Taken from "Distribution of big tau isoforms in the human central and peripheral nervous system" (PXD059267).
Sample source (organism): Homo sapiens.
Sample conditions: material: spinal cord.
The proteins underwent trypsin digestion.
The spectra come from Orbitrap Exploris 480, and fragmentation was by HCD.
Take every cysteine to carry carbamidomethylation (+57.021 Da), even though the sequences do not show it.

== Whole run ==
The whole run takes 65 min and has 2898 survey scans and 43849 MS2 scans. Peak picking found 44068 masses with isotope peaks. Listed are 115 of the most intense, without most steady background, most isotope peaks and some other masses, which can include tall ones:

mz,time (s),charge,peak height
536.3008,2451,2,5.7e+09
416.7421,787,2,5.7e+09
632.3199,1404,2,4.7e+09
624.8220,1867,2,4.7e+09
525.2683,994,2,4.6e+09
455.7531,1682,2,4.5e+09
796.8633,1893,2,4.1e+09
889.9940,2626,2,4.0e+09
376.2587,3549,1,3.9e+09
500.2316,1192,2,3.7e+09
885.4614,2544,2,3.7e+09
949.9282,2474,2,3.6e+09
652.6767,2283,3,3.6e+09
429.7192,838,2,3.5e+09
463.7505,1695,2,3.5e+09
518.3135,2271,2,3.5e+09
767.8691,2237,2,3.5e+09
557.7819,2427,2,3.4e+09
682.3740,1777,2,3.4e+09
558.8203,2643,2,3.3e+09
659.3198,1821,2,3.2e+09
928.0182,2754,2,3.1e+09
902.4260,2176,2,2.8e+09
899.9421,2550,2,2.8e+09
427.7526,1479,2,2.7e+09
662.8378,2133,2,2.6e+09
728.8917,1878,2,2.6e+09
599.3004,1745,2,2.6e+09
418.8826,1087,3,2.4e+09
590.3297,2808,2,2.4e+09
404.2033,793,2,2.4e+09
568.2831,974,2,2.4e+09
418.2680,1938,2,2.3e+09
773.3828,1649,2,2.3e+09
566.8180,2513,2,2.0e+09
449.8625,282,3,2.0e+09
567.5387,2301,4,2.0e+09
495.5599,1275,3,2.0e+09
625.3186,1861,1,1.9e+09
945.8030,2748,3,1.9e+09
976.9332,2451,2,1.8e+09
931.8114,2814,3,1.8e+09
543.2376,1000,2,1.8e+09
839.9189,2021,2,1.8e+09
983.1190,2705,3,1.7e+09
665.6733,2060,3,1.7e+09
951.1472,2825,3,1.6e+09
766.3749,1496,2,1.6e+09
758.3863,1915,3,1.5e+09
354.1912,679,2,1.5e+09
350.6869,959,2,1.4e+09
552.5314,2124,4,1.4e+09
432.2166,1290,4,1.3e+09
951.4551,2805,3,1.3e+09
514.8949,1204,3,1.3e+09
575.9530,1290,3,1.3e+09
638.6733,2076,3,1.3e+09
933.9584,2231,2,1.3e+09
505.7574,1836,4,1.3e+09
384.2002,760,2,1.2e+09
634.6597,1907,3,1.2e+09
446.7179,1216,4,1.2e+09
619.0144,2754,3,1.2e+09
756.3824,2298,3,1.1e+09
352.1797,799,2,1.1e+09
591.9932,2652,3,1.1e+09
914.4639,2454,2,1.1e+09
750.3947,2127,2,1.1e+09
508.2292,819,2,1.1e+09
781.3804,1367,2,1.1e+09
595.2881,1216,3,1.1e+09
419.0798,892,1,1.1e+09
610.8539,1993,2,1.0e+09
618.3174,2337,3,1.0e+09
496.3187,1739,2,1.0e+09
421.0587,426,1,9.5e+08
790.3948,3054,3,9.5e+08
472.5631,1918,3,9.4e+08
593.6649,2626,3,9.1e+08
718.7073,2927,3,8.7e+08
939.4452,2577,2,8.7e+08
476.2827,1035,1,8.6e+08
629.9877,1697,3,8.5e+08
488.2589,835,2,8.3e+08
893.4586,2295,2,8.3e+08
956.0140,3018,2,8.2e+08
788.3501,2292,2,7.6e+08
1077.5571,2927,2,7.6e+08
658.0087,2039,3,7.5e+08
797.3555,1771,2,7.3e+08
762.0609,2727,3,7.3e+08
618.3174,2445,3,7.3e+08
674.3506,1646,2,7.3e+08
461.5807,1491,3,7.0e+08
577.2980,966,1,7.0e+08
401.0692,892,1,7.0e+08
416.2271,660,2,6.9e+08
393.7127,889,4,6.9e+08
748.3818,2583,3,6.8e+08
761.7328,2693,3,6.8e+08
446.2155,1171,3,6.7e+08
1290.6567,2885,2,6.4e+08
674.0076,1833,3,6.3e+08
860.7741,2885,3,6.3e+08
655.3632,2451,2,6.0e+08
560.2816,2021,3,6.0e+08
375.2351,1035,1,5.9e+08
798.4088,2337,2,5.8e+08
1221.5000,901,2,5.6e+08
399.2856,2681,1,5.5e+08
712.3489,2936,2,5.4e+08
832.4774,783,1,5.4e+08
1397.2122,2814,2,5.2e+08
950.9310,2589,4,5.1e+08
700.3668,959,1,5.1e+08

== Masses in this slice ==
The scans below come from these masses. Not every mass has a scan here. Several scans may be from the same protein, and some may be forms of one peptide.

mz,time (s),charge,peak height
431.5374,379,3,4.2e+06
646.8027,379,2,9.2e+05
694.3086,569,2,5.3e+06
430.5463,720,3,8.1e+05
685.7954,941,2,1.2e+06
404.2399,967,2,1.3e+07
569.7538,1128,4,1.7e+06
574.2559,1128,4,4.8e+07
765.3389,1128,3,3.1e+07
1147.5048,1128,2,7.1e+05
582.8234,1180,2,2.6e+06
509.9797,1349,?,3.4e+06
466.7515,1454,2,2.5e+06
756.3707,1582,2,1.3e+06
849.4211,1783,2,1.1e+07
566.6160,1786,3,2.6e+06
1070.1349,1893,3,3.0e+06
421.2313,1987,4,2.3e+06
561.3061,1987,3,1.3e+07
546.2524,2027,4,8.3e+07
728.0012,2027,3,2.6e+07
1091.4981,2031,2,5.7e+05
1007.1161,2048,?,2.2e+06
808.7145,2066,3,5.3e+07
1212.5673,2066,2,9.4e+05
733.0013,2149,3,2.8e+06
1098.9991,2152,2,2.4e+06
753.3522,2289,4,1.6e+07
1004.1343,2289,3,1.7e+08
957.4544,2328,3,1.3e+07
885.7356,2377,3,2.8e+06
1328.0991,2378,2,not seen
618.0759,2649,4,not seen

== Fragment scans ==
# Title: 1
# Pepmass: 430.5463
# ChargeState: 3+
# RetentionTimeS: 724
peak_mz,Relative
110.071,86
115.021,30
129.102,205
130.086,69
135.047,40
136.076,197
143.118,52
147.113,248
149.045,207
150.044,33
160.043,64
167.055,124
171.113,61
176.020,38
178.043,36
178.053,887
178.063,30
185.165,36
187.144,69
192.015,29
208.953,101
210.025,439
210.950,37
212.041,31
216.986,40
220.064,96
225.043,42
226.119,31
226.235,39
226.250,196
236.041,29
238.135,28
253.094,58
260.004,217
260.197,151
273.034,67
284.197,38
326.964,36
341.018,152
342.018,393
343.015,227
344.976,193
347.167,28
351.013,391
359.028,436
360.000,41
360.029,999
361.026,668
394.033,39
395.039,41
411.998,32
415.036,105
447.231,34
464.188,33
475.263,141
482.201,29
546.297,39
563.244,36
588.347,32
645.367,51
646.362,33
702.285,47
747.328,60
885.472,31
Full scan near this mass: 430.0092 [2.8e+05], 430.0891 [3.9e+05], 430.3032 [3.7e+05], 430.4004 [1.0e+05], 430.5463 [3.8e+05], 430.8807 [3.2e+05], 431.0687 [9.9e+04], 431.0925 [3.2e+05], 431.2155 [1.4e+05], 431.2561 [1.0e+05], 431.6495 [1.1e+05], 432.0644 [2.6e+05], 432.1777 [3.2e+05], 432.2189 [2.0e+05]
Proposed peptide: DHAGTYGLGDRK
Conf.: strong
Could also be: none
From: Microtubule-associated protein tau (MAPT, P10636)
Annotation: y1 147.113, y1-H2O 129.102, imm. Y 136.076, y4 475.263, imm. H 110.071, y1-NH3 130.086, b2 253.094, y6 645.367, b7 702.285, b5-H2O 464.188, y5 588.347, b5 482.201, y4(2+) 238.135

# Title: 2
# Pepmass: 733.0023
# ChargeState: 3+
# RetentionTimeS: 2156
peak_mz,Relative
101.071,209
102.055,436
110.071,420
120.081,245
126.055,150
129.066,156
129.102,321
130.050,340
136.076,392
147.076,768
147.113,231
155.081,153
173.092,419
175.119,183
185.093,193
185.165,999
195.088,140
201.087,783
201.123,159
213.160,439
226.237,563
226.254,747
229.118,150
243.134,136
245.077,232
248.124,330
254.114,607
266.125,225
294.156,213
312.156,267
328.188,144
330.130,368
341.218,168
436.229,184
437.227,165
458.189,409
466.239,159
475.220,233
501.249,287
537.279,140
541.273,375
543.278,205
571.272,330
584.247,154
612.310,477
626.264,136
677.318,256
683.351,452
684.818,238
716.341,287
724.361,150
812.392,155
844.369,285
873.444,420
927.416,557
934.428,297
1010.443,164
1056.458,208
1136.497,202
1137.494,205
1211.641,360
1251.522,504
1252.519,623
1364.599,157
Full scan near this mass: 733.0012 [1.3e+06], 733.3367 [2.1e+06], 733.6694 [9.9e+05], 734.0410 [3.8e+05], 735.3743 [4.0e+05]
Proposed peptide: AEEAGIGDTPSLEDEAAGHVTQ
Conf.: very strong
Could also be: none
From: Microtubule-associated protein tau (MAPT, P10636)
Annotation: b2 201.087, y1 147.076, y9 927.416, y6 612.310, y7 683.351, imm. E 102.055, imm. H 110.071, a2 173.092, b5 458.189, y5 541.273, b3 330.130, y1-NH3 130.050, y2 248.124, b6 571.272, b9 844.369, y13(2+) 677.318, internal-AGH 266.125, internal-GHV 294.156, imm. Q 101.071, y10 1056.458, a6 543.278, b11-H2O 1010.443, y4-H2O 466.239, y1-H2O 129.066, y8 812.392

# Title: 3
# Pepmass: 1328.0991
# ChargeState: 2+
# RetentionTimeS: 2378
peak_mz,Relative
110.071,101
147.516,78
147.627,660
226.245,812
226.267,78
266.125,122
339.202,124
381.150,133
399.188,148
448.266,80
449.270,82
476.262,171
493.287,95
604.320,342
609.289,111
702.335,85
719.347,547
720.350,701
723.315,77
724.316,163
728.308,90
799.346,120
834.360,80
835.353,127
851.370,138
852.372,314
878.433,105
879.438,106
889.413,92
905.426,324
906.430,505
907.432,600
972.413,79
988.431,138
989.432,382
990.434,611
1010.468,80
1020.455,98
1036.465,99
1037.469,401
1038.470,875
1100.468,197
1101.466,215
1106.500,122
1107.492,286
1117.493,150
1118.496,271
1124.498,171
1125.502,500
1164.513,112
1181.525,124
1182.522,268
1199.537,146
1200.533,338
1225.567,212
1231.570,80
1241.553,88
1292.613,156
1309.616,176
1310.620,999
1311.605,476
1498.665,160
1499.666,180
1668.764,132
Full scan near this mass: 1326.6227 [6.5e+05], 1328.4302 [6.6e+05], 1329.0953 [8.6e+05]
Proposed peptide: STPTAEAEEAGIGDTPSLEDEAAGHVT
Conf.: weak
Could also be: none
From: a variant or close relative of Microtubule-associated protein tau (MAPT, P10636), if the peptide is right
Annotation: y20-H2O(2+) 990.434, y12 1225.567, y15+i 1499.666, y15 1498.665, y17 1668.764, y8 799.346, imm. H 110.071

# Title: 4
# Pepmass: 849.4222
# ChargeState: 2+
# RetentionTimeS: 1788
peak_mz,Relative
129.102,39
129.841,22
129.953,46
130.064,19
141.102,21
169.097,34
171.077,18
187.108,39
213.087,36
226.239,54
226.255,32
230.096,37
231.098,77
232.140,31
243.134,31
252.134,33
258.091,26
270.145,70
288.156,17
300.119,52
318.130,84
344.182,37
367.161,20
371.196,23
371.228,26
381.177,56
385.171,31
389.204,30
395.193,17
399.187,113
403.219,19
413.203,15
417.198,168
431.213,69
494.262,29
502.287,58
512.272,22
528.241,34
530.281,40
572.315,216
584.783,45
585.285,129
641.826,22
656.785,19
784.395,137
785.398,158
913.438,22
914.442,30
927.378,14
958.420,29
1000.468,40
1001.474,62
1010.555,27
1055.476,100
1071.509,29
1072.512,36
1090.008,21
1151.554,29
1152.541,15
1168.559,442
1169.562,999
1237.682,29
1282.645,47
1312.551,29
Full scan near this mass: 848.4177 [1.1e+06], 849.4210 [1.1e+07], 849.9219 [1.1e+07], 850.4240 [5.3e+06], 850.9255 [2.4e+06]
Proposed peptide: VSTEIPASEPDGPSVGR
Conf.: very strong
Could also be: none
From: Microtubule-associated protein tau (MAPT, P10636)
Annotation: y12 1168.559, y6 572.315, b4 417.198, b8 785.398, y8 784.395, b4-H2O 399.187, internal-STE 318.130, b3-H2O 270.145, internal-STEI 431.213, a5 502.287, internal-STE-H2O 300.119, y12(2+) 584.783, y10 1000.468, b5 530.281, b2 187.108, internal-TEI 344.182, y11+i 1072.512, b2-H2O 169.097, y2 232.140, internal-PASE 385.171, b9 914.442, a4 389.204, y11 1071.509, y9 913.438, b5-H2O 512.272, internal-PDGP 367.161, b3 288.156

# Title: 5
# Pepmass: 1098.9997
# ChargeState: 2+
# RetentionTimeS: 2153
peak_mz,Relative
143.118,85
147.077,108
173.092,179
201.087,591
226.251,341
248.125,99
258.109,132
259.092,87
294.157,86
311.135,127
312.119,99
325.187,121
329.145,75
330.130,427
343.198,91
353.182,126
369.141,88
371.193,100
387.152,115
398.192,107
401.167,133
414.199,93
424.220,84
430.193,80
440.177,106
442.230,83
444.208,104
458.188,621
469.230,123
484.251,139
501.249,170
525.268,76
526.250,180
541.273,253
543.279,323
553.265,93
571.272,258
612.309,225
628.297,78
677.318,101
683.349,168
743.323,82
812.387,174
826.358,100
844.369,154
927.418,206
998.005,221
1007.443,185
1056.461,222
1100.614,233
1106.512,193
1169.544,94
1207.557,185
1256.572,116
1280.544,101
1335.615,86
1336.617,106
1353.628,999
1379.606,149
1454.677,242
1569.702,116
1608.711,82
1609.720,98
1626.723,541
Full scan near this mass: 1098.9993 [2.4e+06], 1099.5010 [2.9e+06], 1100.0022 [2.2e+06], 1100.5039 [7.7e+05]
Same neutral mass as scan 2, at another charge and at about the same time. Shared peaks include scan 2's y2, y5, y6, y7, y8, y9, y10 and y13(2+).
Proposed peptide: AEEAGIGDTPSLEDEAAGHVTQ
Conf.: very strong
Could also be: none
From: Microtubule-associated protein tau (MAPT, P10636)
Annotation: y13 1353.628, b5 458.188, b2 201.087, y16 1626.723, b3 330.130, a6 543.279, b6 571.272, y5 541.273, y14 1454.677, y6 612.309, y10 1056.461, y9 927.418, a2 173.092, y8 812.387, y7 683.349, b9 844.369, y4 484.251, b4 401.167, internal-EAG 258.109, y15 1569.702, y12 1256.572, internal-EEAG 387.152, y1 147.077, b5-H2O 440.177, y13-H2O+i 1336.617, y13(2+) 677.318, b9-H2O 826.358, internal-EAGI 371.193, y2 248.125, b3-H2O 312.119, y16-H2O+i 1609.720, y11 1169.544, b6-H2O 553.265, internal-EE 259.092, internal-GHV 294.157, y13-H2O 1335.615, y16-H2O 1608.711, b8 743.323, a5 430.193, b7 628.297, internal-EAAG 329.145

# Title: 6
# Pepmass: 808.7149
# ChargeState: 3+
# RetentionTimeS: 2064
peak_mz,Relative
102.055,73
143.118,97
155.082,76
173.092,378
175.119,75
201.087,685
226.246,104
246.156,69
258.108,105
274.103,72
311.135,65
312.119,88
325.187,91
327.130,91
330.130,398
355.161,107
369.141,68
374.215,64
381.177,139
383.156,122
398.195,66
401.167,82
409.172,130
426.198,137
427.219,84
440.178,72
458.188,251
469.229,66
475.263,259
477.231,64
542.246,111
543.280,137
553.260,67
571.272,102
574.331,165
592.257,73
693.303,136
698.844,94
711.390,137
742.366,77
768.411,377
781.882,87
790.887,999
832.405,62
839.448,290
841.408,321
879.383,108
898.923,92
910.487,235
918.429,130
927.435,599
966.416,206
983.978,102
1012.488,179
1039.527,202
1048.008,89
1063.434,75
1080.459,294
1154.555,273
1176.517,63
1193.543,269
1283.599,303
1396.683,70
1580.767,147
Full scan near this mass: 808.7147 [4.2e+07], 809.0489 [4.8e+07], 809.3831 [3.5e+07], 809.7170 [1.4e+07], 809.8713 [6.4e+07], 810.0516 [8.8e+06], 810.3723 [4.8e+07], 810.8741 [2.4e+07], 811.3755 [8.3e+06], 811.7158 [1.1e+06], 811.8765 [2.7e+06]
Against scan 2, this peptide measures about 227.14 Da heavier. The peaks in common include that scan's b2, b3, b5 and b6. Shifted by that mass: that scan's y1 to 374.215 (y3 here), y2 to 475.263 (y4 here), y5 to 768.411 (y7 here), y6 to 839.448 (y8 here), y7 to 910.487 (y9 here).
Proposed peptide: AEEAGIGDTPSLEDEAAGHVTQAR
Conf.: very strong
Could also be: none
From: a variant or close relative of Microtubule-associated protein tau (MAPT, P10636)
Annotation: y15(2+) 790.887, b2 201.087, y18(2+) 927.435, b3 330.130, a2 173.092, y7 768.411, y16(2+) 841.408, y12 1283.599, y8 839.448, y11 1154.555, y4 475.263, b5 458.188, y9 910.487, y10 1039.527, y20(2+) 1012.488, y5 574.331, y15 1580.767, y6 711.390, a6 543.280, y18-H2O(2+) 918.429, b4-H2O 383.156, internal-PSLED 542.246, internal-EAG 258.108, b6 571.272, y19(2+) 983.978, y13(2+) 698.844, y17(2+) 898.923, y21(2+) 1048.008, b3-H2O 312.119, y15-H2O(2+) 781.882, internal-PSLE 427.219, b4 401.167, y14(2+) 742.366, y1 175.119, imm. E 102.055, b5-H2O 440.178, internal-GDT 274.103, y13 1396.683, y2 246.156, b6-H2O 553.260, y3 374.215, y16-H2O(2+) 832.405

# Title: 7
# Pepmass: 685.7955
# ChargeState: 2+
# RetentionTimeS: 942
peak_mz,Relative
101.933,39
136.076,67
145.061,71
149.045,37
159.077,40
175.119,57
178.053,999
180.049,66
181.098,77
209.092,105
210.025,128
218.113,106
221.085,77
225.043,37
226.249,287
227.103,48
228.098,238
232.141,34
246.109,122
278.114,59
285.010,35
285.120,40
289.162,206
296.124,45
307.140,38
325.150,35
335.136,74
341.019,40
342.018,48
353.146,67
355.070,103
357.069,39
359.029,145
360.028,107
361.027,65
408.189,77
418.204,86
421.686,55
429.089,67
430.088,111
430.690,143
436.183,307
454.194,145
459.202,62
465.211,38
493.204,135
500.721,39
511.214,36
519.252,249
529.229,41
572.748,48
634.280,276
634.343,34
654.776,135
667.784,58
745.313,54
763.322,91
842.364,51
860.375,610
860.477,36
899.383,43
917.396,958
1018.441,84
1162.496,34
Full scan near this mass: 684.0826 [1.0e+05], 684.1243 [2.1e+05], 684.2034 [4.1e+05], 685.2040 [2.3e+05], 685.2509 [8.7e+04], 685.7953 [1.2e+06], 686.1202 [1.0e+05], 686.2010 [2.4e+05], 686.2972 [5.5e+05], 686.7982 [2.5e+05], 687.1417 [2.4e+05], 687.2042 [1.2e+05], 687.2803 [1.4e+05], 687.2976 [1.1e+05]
Proposed peptide: [Gln->pyro-Glu]-QPSGTGPEDTEGGR
Conf.: very strong
Could also be: none
From: Microtubule-associated protein tau (MAPT, P10636)
Annotation: y9 917.396, y8 860.375, b5-H2O 436.183, y6 634.280, y5 519.252, internal-SGT-H2O 228.098, y3 289.162, b5 454.194, y8(2+) 430.690, b6-H2O 493.204, internal-SGT 246.109, b2 209.092, y7 763.322, y4 418.204, y10 1018.441, a2 181.098, b4-H2O 335.136, internal-SG 145.061, b4 353.146, y9(2+) 459.202, b3-H2O 278.114, y1 175.119, y8-H2O(2+) 421.686, y7-H2O 745.313, y8-H2O 842.364, internal-PE 227.103, y12-H2O(2+) 572.748, b3 296.124, y9-H2O 899.383, y11-H2O(2+) 529.229, internal-GT 159.077, y10-H2O(2+) 500.721, b6 511.214, a4 325.150, y12 1162.496, y2 232.141

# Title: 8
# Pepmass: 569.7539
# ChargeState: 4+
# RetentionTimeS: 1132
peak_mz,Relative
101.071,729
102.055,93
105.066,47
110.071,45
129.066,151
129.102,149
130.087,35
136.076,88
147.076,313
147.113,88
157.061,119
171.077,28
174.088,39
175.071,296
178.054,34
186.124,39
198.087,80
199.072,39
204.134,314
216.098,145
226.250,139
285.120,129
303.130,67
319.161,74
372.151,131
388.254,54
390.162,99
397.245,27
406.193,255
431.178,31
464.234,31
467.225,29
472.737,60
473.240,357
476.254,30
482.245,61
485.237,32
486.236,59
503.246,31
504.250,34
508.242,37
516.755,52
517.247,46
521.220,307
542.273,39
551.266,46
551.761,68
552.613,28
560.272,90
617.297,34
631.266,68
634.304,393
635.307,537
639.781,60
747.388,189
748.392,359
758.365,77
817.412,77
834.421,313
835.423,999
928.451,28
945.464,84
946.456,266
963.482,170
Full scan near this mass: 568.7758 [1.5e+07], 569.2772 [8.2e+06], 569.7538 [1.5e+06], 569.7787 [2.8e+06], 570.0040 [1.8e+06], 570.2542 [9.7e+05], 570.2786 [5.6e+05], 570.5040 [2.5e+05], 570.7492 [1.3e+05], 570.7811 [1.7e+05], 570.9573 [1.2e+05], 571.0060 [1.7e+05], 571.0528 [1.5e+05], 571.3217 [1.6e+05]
Proposed peptide: KDQGGYTMHQDQEGDT[Dehydrated]DAGLK
Conf.: very weak
Could also be: KDQGGYTMHQDQEGD[Dehydrated]TDAGLK - very weak; KDQGGYTMHQDQEGDTD[Dehydrated]AGLK - very weak
From: Microtubule-associated protein tau (MAPT, P10636), if the peptide is right
Annotation, assuming the first: imm. Q 101.071, y1-H2O 129.102, imm. E 102.055, imm. Y 136.076, y1 147.113, y8 758.365, b11(2+) 631.266, b5 486.236, y4 388.254, imm. H 110.071, y10(2+) 508.242, y1-NH3 130.087

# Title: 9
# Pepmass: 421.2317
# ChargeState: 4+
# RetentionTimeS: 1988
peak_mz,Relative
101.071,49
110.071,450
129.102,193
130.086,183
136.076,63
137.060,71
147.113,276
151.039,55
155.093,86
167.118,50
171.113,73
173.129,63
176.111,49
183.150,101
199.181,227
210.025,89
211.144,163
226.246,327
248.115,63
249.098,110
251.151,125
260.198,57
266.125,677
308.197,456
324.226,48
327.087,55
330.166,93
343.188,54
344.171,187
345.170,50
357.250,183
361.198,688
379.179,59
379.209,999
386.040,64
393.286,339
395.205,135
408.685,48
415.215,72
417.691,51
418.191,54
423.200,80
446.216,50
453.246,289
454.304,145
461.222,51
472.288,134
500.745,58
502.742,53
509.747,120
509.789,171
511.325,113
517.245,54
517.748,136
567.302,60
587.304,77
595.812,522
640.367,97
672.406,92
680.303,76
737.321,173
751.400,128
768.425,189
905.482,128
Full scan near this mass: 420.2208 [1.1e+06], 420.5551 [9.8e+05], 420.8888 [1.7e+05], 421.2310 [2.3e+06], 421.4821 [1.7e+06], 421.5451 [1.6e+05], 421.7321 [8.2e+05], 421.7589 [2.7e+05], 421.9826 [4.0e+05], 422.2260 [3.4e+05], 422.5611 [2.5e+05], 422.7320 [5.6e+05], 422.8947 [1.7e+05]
Proposed peptide: HQLLGDLHQEGPPLK
Conf.: very strong
Could also be: none
From: Microtubule-associated protein tau (MAPT, P10636)
Annotation: b3 379.209, b3-H2O 361.198, b2 266.125, y11(2+) 595.812, internal-PPL 308.197, imm. H 110.071, y8(2+) 453.246, y1 147.113, y1-H2O 129.102, y7 768.425, y3 357.250, y1-NH3 130.086, y9(2+) 509.789, internal-PL 211.144, y4 454.304, y7-NH3 751.400, y8 905.482, internal-LH 251.151, y5 511.325, b2-NH3 249.098, internal-PL-CO 183.150, y6 640.367, internal-GDLH 423.200, y11-NH3(2+) 587.304, internal-LG 171.113, b2-H2O 248.115, y10(2+) 567.302, y2 260.198, imm. Q 101.071

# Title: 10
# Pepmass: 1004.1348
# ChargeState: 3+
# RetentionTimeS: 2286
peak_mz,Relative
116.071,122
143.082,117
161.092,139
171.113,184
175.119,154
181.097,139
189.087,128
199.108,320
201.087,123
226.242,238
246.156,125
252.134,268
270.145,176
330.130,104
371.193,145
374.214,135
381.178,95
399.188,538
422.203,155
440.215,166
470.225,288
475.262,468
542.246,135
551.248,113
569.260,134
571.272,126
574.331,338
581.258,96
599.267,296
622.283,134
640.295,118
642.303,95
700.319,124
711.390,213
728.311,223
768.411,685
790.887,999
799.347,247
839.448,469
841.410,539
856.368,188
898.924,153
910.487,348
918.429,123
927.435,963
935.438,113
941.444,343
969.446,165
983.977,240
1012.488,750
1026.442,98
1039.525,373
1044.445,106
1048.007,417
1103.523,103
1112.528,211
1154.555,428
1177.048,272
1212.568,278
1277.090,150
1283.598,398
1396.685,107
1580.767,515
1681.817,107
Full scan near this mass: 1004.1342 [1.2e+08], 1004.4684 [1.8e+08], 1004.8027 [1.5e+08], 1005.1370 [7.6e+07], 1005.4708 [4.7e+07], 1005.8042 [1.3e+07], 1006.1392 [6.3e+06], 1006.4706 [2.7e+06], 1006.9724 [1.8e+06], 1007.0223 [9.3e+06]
Compared with scan 6, the neutral mass is about 586.26 Da heavier. Recurring here: scan 6's y15, y15(2+), y16(2+), y17(2+), y18(2+), y19(2+), y20(2+) and y21(2+). Moved by the same mass: that scan's b5 to 1044.445 (b11 here).
Proposed peptide: STPTAEAEEAGIGDTPSLEDEAAGHVTQAR
Conf.: very strong
Could also be: none
From: a variant or close relative of Microtubule-associated protein tau (MAPT, P10636)
Annotation: y15(2+) 790.887, y18(2+) 927.435, y20(2+) 1012.488, y7 768.411, y16(2+) 841.410, internal-PTAE 399.188, y15 1580.767, y8 839.448, y4 475.262, y11 1154.555, y21(2+) 1048.007, y12 1283.598, y10 1039.525, y9 910.487, y28(3+) 941.444, y5 574.331, internal-TP 199.108, internal-PTAEAE 599.267, internal-PTAEA 470.225, y24(2+) 1212.568, y23(2+) 1177.048, internal-PTA-H2O 252.134, y19(2+) 983.977, y6 711.390, y22(2+) 1112.528, internal-GI 171.113, internal-PTA 270.145, b5-H2O 440.215, y1 175.119, y17(2+) 898.924, y25(2+) 1277.090, internal-TPTA 371.193, a2 161.092, internal-TP-H2O 181.097, internal-PSLED 542.246, y3 374.214, b6-H2O 569.260, b2 189.087, y2 246.156, y18-H2O(2+) 918.429, internal-AE 201.087, b7-H2O 640.295, internal-AA 143.082, y16 1681.817, y13 1396.685, b11 1044.445, internal-EAE 330.130, y22-H2O(2+) 1103.523, b11-H2O 1026.442, y12(2+) 642.303

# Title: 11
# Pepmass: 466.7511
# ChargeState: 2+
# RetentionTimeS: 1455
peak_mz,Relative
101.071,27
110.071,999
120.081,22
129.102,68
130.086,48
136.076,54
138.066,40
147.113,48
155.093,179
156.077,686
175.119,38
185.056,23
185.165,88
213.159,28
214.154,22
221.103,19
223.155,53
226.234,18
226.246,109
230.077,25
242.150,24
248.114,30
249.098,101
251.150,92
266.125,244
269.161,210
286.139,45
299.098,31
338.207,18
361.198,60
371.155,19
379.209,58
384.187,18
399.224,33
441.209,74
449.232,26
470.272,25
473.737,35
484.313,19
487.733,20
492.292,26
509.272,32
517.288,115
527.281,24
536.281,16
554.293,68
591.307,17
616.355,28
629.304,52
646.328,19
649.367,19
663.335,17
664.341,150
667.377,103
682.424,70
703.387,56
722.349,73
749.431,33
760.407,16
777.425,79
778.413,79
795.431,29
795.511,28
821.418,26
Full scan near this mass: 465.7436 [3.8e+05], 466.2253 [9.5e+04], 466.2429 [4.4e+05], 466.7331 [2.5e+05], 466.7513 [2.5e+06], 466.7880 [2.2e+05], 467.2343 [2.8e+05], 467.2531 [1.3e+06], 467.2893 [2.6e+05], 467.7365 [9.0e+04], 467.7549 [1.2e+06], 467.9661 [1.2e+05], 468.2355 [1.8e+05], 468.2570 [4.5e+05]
Compared with scan 9, this peptide measures about 749.41 Da lighter. Recurring here: scan 9's b2 and b3. Moved by the same mass: that scan's y8 to 156.077 (y1 here).
Proposed peptide: HQLLGDLH
Conf.: very strong
Could also be: none
From: Microtubule-associated protein tau (MAPT, P10636)
Annotation: imm. H 110.071, y1 156.077, b2 266.125, y2 269.161, b6 664.341, y6 667.377, b2-NH3 249.098, y2-H2O 251.150, y7-NH3 778.413, b7 777.425, y4 441.209, y5 554.293, b3-H2O 361.198, b3 379.209, internal-LGD 286.139, y1-H2O 138.066, a7 749.431, internal-LLGD 399.224, b2-H2O 248.114, y7 795.431, imm. Q 101.071, b4 492.292, internal-QL 242.150, internal-QL-CO 214.154, y6-H2O 649.367, b6-H2O 646.328, y3 384.187, y5-H2O 536.281

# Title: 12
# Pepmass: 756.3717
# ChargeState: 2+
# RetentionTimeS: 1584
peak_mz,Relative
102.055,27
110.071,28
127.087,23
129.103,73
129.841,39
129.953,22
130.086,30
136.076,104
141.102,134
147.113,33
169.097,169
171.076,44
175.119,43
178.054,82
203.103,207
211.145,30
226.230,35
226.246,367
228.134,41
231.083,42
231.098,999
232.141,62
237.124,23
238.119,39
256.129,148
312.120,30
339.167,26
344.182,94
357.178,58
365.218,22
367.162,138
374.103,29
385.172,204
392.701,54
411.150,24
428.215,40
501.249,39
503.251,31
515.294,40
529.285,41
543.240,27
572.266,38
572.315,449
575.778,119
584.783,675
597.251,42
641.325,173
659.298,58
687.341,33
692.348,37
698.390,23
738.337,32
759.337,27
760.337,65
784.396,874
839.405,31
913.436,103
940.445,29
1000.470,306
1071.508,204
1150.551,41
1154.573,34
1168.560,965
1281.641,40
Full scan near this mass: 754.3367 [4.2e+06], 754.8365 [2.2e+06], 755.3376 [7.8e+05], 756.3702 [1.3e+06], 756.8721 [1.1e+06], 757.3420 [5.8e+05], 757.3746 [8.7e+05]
Compared with scan 4, this peptide measures about 186.10 Da lighter. Recurring here: that scan's y2, y6, y8, y9, y10, y11, y12 and y12(2+). Shifted by that mass: that scan's b4 to 231.098 (b2 here), b5 to 344.182 (b3 here).
Proposed peptide: TEIPASEPDGPSVGR
Conf.: very strong
Could also be: none
From: Microtubule-associated protein tau (MAPT, P10636)
Annotation: b2 231.098, y12 1168.560, y8 784.396, y12(2+) 584.783, y6 572.315, y10 1000.470, a2 203.103, internal-PASE 385.172, y11 1071.508, y13(2+) 641.325, internal-PA 169.097, internal-PAS 256.129, internal-PDGP 367.162, internal-PA-CO 141.102, y12-H2O(2+) 575.778, y9 913.436, b3 344.182, y2 232.141, y8(2+) 392.701, y1 175.119, internal-PASEPD 597.251, y12-H2O 1150.551, y5 515.294, y13 1281.641, internal-PAS-H2O 238.119, y7 687.341, internal-IP 211.145, imm. E 102.055

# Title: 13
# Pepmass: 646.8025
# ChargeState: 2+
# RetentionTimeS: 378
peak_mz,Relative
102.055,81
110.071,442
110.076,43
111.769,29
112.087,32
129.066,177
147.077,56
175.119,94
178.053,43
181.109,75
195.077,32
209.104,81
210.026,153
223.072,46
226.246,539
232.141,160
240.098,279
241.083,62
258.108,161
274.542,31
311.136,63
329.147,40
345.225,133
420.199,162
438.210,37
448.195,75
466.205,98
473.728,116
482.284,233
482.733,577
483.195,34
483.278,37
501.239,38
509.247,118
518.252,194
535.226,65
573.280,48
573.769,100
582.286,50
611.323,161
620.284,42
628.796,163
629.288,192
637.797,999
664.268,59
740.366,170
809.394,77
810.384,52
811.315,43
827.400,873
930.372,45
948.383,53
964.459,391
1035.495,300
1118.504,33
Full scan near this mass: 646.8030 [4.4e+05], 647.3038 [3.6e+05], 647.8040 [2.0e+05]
Proposed peptide: EQAHSEEHLGR
Conf.: very strong
Could also be: none
From: Microtubule-associated protein tau (MAPT, P10636)
Annotation: precursor-H2O(2+) 637.797, y7 827.400, y8(2+) 482.733, imm. H 110.071, y8 964.459, y9 1035.495, b2-H2O 240.098, y4 482.284, y9(2+) 518.252, y6 740.366, b2 258.108, y5 611.323, y2 232.141, y3 345.225, y9-H2O(2+) 509.247, y8-H2O(2+) 473.728, y10-NH3(2+) 573.769, b4 466.205, y1 175.119, a1 102.055, internal-AH 209.104, y7-H2O 809.394, internal-AH-CO 181.109, b4-H2O 448.195, b5-H2O 535.226, b3-H2O 311.136, b2-NH3 241.083, b6-H2O 664.268, b8 948.383, y7-NH3 810.384, y10(2+) 582.286, y10-H2O(2+) 573.280, b8-H2O 930.372, b7 811.315, b3 329.147, a4 438.210, imm. R-NH3 112.087

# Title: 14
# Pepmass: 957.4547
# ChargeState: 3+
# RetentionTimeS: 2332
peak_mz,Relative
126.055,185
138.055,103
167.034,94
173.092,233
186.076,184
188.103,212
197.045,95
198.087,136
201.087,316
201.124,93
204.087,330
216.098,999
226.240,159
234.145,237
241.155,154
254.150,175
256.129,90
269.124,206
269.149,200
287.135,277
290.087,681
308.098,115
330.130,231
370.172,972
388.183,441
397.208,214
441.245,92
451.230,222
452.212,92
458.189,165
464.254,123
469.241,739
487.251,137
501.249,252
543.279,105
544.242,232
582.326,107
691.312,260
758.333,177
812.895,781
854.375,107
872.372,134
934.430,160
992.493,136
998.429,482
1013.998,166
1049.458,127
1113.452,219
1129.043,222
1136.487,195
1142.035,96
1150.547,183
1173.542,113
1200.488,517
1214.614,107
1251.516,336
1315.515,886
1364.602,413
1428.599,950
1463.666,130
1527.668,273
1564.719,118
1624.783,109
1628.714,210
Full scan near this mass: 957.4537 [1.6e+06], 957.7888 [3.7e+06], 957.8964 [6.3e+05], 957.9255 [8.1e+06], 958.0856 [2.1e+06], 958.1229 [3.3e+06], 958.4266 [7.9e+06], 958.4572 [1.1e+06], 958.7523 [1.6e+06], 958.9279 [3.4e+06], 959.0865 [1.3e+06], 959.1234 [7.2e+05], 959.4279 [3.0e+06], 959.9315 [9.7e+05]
Relative to scan 6, the neutral mass is about 446.22 Da heavier. The peaks in common include that scan's b2, b3 and b5. Moved by the same mass, divided by the ion's charge: that scan's y15(2+) to 1013.998 (y19(2+) here), y18(2+) to 1150.547 (y22(2+) here).
Proposed peptide: AEEAGIGDTPSLEDEAAGHVTQAR[Deamidated]MVSK
Conf.: moderate
Could also be: AEEAGIGDTPSLEDEAAGHVTQ[Deamidated]ARMVSK - very weak
From: a variant or close relative of Microtubule-associated protein tau (MAPT, P10636)
Annotation, assuming the first: b2 201.087, y2 234.145, a2 173.092, b3 330.130, y22(2+) 1150.547, y19(2+) 1013.998, b5 458.189, y4 464.254, y22-NH3(2+) 1142.035

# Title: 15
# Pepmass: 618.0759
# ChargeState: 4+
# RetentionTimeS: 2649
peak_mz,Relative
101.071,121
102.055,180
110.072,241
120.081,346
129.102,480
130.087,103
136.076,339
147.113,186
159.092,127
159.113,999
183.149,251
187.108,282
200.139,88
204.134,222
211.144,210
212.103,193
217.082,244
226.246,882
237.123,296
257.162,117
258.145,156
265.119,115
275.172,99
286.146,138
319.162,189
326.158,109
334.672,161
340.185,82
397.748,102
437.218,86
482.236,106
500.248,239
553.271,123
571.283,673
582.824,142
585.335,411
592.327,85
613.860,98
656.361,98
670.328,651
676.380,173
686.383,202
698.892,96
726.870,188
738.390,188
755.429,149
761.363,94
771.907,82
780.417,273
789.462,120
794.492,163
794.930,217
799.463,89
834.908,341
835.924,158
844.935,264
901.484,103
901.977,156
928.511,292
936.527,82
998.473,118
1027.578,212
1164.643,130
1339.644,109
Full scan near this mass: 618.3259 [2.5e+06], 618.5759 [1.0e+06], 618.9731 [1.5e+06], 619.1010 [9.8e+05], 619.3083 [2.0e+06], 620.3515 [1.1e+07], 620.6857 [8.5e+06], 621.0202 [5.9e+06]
Proposed peptide: AKGQDAPLEFTFHVEITPNVQK
Conf.: very strong
Could also be: none
From: Microtubule-associated protein tau (MAPT, P10636)
Annotation: b6 571.283, y1-H2O 129.102, y5 585.335, b3-H2O(2+) 120.081, y8 928.511, y13(2+) 780.417, y14(2+) 844.935, internal-PL-CO 183.149, imm. H 110.072, b5 500.248, y9 1027.578, internal-PL 211.144, y6 686.383, internal-PN 212.103, y19(3+) 738.390, y1 147.113, imm. E 102.055, b7(2+) 334.672, b15(2+) 835.924, y2-NH3 258.145, y15(2+)+i 901.977, y10(2+) 582.824, b6(2+) 286.146, y10 1164.643, b6-H2O 553.271, imm. Q 101.071, b3 257.162, b7-NH3(2+) 326.158, b5-H2O 482.236, y15(2+) 901.484, y1-NH3 130.087, y2 275.172, y11(2+) 656.361, y7 799.463, b2 200.139, y13-NH3(2+) 771.907, internal-PLE 340.185

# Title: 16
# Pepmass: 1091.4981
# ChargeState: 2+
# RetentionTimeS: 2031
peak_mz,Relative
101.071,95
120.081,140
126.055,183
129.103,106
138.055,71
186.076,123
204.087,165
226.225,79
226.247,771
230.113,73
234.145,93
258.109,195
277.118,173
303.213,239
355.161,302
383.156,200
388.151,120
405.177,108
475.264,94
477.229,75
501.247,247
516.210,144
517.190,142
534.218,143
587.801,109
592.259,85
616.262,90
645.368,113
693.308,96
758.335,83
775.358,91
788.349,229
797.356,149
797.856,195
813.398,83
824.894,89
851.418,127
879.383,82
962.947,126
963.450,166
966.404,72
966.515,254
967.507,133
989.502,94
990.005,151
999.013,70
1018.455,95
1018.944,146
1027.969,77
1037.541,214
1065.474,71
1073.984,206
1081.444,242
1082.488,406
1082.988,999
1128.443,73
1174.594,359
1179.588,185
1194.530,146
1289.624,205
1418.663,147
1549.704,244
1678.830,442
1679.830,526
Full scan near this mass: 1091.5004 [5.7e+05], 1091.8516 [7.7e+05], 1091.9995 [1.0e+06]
Proposed peptide: QEFEVMEDHAGTYGLGDRK
Conf.: very strong
Could also be: none
From: Microtubule-associated protein tau (MAPT, P10636)
Annotation: precursor-NH3(2+) 1082.988, precursor-H2O(2+) 1082.488, y11 1174.594, y9 966.515, y14 1549.704, y2 303.213, y10 1037.541, y12 1289.624, b2 258.109, internal-EF 277.118, y17(2+)+i 963.450, y13 1418.663, y18-NH3(2+) 1018.944, b4-H2O 516.210, b4 534.218, b4-NH3 517.190, imm. F 120.081, y17(2+) 962.947, b3-NH3 388.151, y6 645.368, y11(2+) 587.801, b3 405.177, y1-H2O 129.103, a1 101.071, b18(2+) 1018.455, y4 475.264, y14(2+) 775.358, b5-NH3 616.262, y15(2+) 824.894, a2 230.113, b9-NH3 1128.443

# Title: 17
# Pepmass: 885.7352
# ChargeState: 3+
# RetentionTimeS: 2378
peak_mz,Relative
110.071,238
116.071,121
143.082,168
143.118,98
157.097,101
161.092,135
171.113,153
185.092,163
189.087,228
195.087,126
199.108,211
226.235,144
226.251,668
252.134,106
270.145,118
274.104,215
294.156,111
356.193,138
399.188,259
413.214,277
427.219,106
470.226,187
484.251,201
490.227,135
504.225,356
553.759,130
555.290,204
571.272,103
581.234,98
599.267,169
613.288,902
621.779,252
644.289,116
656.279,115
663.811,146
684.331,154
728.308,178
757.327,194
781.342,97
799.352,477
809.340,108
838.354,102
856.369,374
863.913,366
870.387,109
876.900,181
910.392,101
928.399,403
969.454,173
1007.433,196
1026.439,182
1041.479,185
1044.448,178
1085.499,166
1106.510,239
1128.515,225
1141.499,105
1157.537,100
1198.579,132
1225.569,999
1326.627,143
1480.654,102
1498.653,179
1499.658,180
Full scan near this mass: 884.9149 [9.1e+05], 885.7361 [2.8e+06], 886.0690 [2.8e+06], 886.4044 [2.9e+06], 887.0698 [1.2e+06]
Relative to scan 10, the neutral mass is about 355.20 Da lighter. Recurring here: scan 10's b2 and b11. Moved by the same mass: that scan's y6 to 356.193 (y3 here), y7 to 413.214 (y4 here), y8 to 484.251 (y5 here), y9 to 555.290 (y6 here), y10 to 684.331 (y7 here).
Proposed peptide: STPTAEAEEAGIGDTPSLEDEAAGHVT
Conf.: very strong
Could also be: none
From: a variant or close relative of Microtubule-associated protein tau (MAPT, P10636)
Annotation: y12 1225.569, y12(2+) 613.288, y8 799.352, y9 928.399, y4 413.214, internal-PTAE 399.188, imm. H 110.071, b2 189.087, y11 1128.515, internal-GDT 274.104, internal-TP 199.108, y6 555.290, y5 484.251, internal-PTAEA 470.226, y10 1041.479, b11-H2O 1026.439, y15+i 1499.658, y15 1498.653, b11 1044.448, internal-PTAEAE 599.267, internal-AA 143.082, internal-PS 185.092, y7 684.331, internal-GI 171.113, y13(2+) 663.811, y13 1326.627, y3 356.193, a2 161.092, internal-GH 195.087, internal-PTA 270.145, internal-GHV 294.156, internal-PSLE 427.219, internal-PTA-H2O 252.134, y15-H2O 1480.654, y9-H2O 910.392, internal-PS-CO 157.097, b12 1157.537, internal-GI-CO 143.118, y8-H2O 781.342

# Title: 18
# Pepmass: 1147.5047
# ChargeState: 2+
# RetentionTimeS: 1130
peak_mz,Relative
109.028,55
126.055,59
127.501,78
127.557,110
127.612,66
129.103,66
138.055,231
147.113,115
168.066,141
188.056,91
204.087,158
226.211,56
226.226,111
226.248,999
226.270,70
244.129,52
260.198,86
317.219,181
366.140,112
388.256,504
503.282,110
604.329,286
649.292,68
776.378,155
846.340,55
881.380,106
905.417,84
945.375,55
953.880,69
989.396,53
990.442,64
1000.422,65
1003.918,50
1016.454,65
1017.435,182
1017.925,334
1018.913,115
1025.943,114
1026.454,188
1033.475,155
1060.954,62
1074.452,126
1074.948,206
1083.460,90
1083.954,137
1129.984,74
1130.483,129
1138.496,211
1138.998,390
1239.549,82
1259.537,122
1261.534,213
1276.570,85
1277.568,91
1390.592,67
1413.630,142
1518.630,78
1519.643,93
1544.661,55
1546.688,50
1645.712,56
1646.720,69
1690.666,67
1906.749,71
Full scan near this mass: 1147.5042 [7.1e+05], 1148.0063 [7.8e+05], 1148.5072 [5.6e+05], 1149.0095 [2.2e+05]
Proposed peptide: KDQGGYTMHQDQEGDTDAGLK
Conf.: very strong
Could also be: none
From: Microtubule-associated protein tau (MAPT, P10636)
Annotation: y4 388.256, precursor-NH3(2+) 1138.998, y6 604.329, b11 1261.534, precursor-H2O(2+) 1138.496, y20-NH3(2+) 1074.948, y19(2+)+i 1026.454, y19-NH3(2+) 1017.435, y3 317.219, y10 1033.475, y8 776.378, y13 1413.630, y20(2+)+i 1083.954, y11-H2O 1130.483, b20(2+) 1074.452, y12-NH3 1259.537, y1 147.113, y19(2+) 1025.943, y5 503.282, b8 881.380, b13+i 1519.643, y12+i 1277.568, y20(2+) 1083.460, y2 260.198, y12 1276.570, y9 905.417, b13 1518.630, b17 1906.749, b17(2+) 953.880, y15+i 1646.720, b6 649.292, b15 1690.666, y1-H2O 129.103, y10-NH3 1016.454, b9-H2O 1000.422, y15 1645.712, y14 1544.661, b17-NH3(2+) 945.375, b18(2+) 989.396, b2 244.129

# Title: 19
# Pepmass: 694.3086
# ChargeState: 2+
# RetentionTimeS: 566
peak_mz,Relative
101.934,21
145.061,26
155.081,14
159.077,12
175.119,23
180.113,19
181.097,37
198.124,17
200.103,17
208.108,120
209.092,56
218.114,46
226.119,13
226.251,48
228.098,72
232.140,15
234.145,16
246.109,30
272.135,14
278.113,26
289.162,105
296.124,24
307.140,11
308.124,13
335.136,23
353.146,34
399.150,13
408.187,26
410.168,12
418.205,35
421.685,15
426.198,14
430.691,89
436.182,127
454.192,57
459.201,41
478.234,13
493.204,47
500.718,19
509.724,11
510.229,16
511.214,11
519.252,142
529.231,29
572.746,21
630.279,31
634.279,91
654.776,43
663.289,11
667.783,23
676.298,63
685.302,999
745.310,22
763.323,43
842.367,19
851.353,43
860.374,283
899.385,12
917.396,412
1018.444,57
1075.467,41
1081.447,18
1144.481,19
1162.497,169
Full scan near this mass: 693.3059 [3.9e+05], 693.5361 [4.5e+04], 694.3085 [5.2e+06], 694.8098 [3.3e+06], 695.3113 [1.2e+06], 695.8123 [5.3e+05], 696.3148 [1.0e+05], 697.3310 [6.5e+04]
Against scan 7, this peptide measures about 17.03 Da heavier. Shared peaks include scan 7's y6, y7, y8, y8(2+), y9, y9(2+), y10 and y12. Shifted by that mass: that scan's b2 to 226.119.
Proposed peptide: QPSGTGPEDTEGGR
Conf.: very strong
Could also be: none
From: Microtubule-associated protein tau (MAPT, P10636)
Annotation: precursor-H2O(2+) 685.302, y9 917.396, y8 860.374, y12 1162.497, y5 519.252, b2-H2O 208.108, y3 289.162, y6 634.279, y8(2+) 430.691, internal-SGT-H2O 228.098, y10 1018.444, b5-NH3 454.192, b2-NH3 209.092, b9-H2O 851.353, y7 763.323, y9(2+) 459.201, y11 1075.467, y4 418.205, b4-NH3 353.146, y13(2+) 630.279, internal-SGT 246.109, y11-H2O(2+) 529.231, internal-SG 145.061, b3-NH3 296.124, y1 175.119, y7-H2O 745.310, y12-H2O(2+) 572.746, y8-H2O 842.367, y12-H2O 1144.481, y10-H2O(2+) 500.718, b11-H2O 1081.447, a2 198.124, b6-H2O 510.229, y8-H2O(2+) 421.685, y2 232.140, y3-NH3 272.135, internal-GP 155.081, b2 226.119, internal-GPED 399.150, internal-GT 159.077, y9-H2O 899.385, b6-NH3 511.214, y10(2+) 509.724

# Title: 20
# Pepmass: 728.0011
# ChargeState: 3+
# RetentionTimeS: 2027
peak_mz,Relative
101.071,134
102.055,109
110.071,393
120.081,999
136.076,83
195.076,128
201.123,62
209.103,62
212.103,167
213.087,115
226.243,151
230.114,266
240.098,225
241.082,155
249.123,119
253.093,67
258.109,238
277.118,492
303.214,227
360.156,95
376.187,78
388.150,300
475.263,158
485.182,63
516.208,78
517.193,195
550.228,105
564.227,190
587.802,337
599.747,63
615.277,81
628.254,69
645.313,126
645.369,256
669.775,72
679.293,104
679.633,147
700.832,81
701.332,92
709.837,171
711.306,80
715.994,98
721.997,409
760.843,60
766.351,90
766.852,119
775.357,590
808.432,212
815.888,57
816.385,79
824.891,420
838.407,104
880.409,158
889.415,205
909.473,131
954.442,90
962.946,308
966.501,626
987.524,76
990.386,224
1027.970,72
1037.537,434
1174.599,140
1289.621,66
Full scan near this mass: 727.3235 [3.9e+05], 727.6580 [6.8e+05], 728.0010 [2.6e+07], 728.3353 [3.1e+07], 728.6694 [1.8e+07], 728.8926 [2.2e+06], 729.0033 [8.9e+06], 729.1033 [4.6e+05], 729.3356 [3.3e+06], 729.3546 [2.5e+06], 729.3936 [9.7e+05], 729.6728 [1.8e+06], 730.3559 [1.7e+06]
The same neutral mass as scan 16, at another charge and at about the same time. Shared peaks include that scan's y9, y10, y11, y11(2+), y12, y14(2+), y15(2+) and y17(2+).
Proposed peptide: QEFEVMEDHAGTYGLGDRK
Conf.: very strong
Could also be: none
From: Microtubule-associated protein tau (MAPT, P10636)
Annotation: imm. F 120.081, y9 966.501, y14(2+) 775.357, internal-EF 277.118, y10 1037.537, y15(2+) 824.891, precursor-H2O(3+) 721.997, imm. H 110.071, y11(2+) 587.802, y17(2+) 962.946, b3-NH3 388.150, a2 230.114, y6 645.369, b2 258.109, y2 303.214, b2-H2O 240.098, b8-H2O 990.386, y7 808.432, y16(2+) 889.415, b4-NH3 517.193, b9-H2O(2+) 564.227, y13(2+) 709.837, y4 475.263, y16-H2O(2+) 880.409, b2-NH3 241.082, y11 1174.599, a1 101.071, y8 909.473, y12(2+) 645.313, y14-H2O(2+)+i 766.852, internal-EF-CO 249.123, imm. E 102.055, internal-EVM 360.156, y13-H2O(2+)+i 701.332, y14-H2O(2+) 766.351, y17-NH3(2+) 954.442, imm. Y 136.076, y13-H2O(2+) 700.832, b5-H2O 615.277, y15-NH3(2+) 816.385, internal-FEV 376.187, b4-H2O 516.208, b11-H2O(2+) 628.254, internal-DH 253.093, y12 1289.621, b10-H2O(2+) 599.747, internal-HA 209.103, y15-H2O(2+) 815.888

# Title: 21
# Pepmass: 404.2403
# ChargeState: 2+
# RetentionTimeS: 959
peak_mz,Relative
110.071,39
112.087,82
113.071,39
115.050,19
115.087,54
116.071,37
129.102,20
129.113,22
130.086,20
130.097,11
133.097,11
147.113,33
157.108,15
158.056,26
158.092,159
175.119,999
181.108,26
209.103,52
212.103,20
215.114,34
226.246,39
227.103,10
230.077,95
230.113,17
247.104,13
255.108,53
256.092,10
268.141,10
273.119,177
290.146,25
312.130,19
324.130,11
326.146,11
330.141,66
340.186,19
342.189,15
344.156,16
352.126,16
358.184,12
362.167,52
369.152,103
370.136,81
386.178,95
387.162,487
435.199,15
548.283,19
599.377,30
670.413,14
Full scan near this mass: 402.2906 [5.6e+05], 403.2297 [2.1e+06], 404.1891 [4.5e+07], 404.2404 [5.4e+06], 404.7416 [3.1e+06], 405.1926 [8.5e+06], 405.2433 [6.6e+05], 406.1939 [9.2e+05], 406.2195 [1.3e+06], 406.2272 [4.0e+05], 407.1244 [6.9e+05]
Proposed peptide: HAPELLK
Conf.: strong
Could also be: none
From: Microtubule-associated protein tau (MAPT, P10636)
Annotation: b2 209.103, imm. H 110.071, y1 147.113, y5 599.377, a2 181.108, y1-NH3 130.086, y1-H2O 129.102, b5 548.283, b4 435.199, y6 670.413

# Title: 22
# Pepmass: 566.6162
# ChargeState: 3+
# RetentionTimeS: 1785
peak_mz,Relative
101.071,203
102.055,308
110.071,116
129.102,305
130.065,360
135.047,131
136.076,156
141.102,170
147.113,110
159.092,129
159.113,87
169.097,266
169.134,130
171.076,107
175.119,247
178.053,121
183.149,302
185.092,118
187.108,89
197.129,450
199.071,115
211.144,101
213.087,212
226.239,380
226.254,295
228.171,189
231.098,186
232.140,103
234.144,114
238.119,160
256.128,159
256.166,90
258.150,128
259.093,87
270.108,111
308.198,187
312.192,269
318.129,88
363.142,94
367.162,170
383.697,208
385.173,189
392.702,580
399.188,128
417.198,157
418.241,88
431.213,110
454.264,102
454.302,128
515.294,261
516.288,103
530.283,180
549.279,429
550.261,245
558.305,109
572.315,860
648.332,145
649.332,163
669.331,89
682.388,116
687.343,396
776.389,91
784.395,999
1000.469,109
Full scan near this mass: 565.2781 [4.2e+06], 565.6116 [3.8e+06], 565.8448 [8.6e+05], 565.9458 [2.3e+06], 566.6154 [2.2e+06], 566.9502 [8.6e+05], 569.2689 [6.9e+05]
The same neutral mass as scan 4, in a different charge state and at about the same time. Shared peaks include scan 4's b2, b4, b5, y2, y6, y8 and y10.
Proposed peptide: VSTEIPASEPDGPSVGR
Conf.: very strong
Could also be: none
From: Microtubule-associated protein tau (MAPT, P10636)
Annotation: y8 784.395, y6 572.315, y8(2+) 392.702, y7 687.343, imm. E 102.055, b2-H2O 169.097, y5 515.294, y1 175.119, y8-H2O(2+) 383.697, internal-PASE 385.173, b5 530.283, internal-PDGP 367.162, internal-PAS-H2O 238.119, internal-PAS 256.128, b4 417.198, y5(2+) 258.150, b4-H2O 399.188, internal-PDG 270.108, internal-STEI 431.213, y10 1000.469, y2 232.140, b2 187.108, y7-H2O 669.331, internal-STE 318.129, y4 418.241, a2 159.113

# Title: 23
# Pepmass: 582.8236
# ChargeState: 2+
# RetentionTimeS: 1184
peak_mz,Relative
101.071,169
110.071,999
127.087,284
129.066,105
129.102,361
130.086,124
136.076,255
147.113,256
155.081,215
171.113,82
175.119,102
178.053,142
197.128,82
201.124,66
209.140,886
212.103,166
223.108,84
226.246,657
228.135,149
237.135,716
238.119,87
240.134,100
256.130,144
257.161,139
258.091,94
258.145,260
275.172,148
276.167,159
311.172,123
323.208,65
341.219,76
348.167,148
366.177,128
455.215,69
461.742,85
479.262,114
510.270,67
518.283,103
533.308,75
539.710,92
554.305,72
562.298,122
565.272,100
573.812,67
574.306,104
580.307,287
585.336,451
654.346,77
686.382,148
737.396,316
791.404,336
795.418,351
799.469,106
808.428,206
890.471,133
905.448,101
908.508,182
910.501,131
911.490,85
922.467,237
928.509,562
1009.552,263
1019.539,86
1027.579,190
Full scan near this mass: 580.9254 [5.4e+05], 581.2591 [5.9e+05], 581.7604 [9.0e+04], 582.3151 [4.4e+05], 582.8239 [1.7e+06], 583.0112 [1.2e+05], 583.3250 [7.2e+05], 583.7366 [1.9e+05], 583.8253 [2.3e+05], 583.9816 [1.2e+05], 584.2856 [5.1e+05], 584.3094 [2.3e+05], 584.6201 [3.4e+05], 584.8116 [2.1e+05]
Compared with scan 15, this peptide measures about 1304.64 Da lighter. Recurring here: that scan's y1, y2, y5, y6, y7, y8 and y9.
Proposed peptide: HVEITPNVQK
Conf.: very strong
Could also be: none
From: Microtubule-associated protein tau (MAPT, P10636)
Annotation: imm. H 110.071, a2 209.140, b2 237.135, y8 928.509, y5 585.336, y1-H2O 129.102, b7 791.404, b5 580.307, y2-NH3 258.145, y1 147.113, y9 1027.579, imm. Q 101.071, internal-PN 212.103, internal-VQ 228.135, y6 686.382, y2 275.172, b3-H2O 348.167, y2-H2O 257.161, b8 890.471, y8-H2O 910.501, b3 366.177, y1-NH3 130.086, internal-PNV 311.172, b5-H2O 562.298, b4 479.262, y7 799.469, precursor-NH3(2+) 574.306, y8-NH3 911.490, precursor-H2O(2+) 573.812

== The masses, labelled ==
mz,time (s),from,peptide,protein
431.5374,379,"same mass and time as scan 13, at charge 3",EQAHSEEHLGR,MAPT
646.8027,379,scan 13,EQAHSEEHLGR,MAPT
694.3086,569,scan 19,QPSGTGPEDTEGGR,MAPT
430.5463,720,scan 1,DHAGTYGLGDRK,MAPT
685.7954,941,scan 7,[Gln->pyro-Glu]-QPSGTGPEDTEGGR,MAPT
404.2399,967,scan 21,HAPELLK,MAPT
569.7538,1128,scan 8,KDQGGYTMHQDQEGDT[Dehydrated]DAGLK (only a guess),"MAPT, if the peptide is right"
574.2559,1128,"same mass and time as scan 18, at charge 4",KDQGGYTMHQDQEGDTDAGLK,MAPT
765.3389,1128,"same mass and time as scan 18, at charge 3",KDQGGYTMHQDQEGDTDAGLK,MAPT
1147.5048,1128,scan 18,KDQGGYTMHQDQEGDTDAGLK,MAPT
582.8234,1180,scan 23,HVEITPNVQK,MAPT
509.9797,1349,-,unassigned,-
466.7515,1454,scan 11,HQLLGDLH,MAPT
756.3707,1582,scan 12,TEIPASEPDGPSVGR,MAPT
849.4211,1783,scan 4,VSTEIPASEPDGPSVGR,MAPT
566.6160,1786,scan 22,VSTEIPASEPDGPSVGR,MAPT
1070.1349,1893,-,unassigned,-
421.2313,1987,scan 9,HQLLGDLHQEGPPLK,MAPT
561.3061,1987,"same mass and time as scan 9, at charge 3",HQLLGDLHQEGPPLK,MAPT
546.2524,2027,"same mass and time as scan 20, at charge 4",QEFEVMEDHAGTYGLGDRK,MAPT
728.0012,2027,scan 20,QEFEVMEDHAGTYGLGDRK,MAPT
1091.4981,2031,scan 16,QEFEVMEDHAGTYGLGDRK,MAPT
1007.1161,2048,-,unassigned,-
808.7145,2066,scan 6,AEEAGIGDTPSLEDEAAGHVTQAR,a variant or close relative of MAPT
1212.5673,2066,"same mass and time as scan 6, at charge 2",AEEAGIGDTPSLEDEAAGHVTQAR,a variant or close relative of MAPT
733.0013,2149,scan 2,AEEAGIGDTPSLEDEAAGHVTQ,MAPT
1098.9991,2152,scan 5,AEEAGIGDTPSLEDEAAGHVTQ,MAPT
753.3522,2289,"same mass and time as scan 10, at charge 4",STPTAEAEEAGIGDTPSLEDEAAGHVTQAR,a variant or close relative of MAPT
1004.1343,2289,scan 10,STPTAEAEEAGIGDTPSLEDEAAGHVTQAR,a variant or close relative of MAPT
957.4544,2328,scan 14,AEEAGIGDTPSLEDEAAGHVTQAR[Deamidated]MVSK (site uncertain),a variant or close relative of MAPT
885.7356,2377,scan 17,STPTAEAEEAGIGDTPSLEDEAAGHVT,a variant or close relative of MAPT
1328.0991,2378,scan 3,STPTAEAEEAGIGDTPSLEDEAAGHVT (uncertain),"a variant or close relative of MAPT, if the peptide is right"
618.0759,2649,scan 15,AKGQDAPLEFTFHVEITPNVQK,MAPT

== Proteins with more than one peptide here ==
- Scans 1, 2, 4, 5, 6, 7, 9, 10, 11, 12, 13, 14, 15, 16, 17, 18, 19, 20, 21, 22 and 23: 17 peptides of Microtubule-associated protein tau (MAPT, P10636) or of its close relatives. Scans 3 and 8 may belong here too.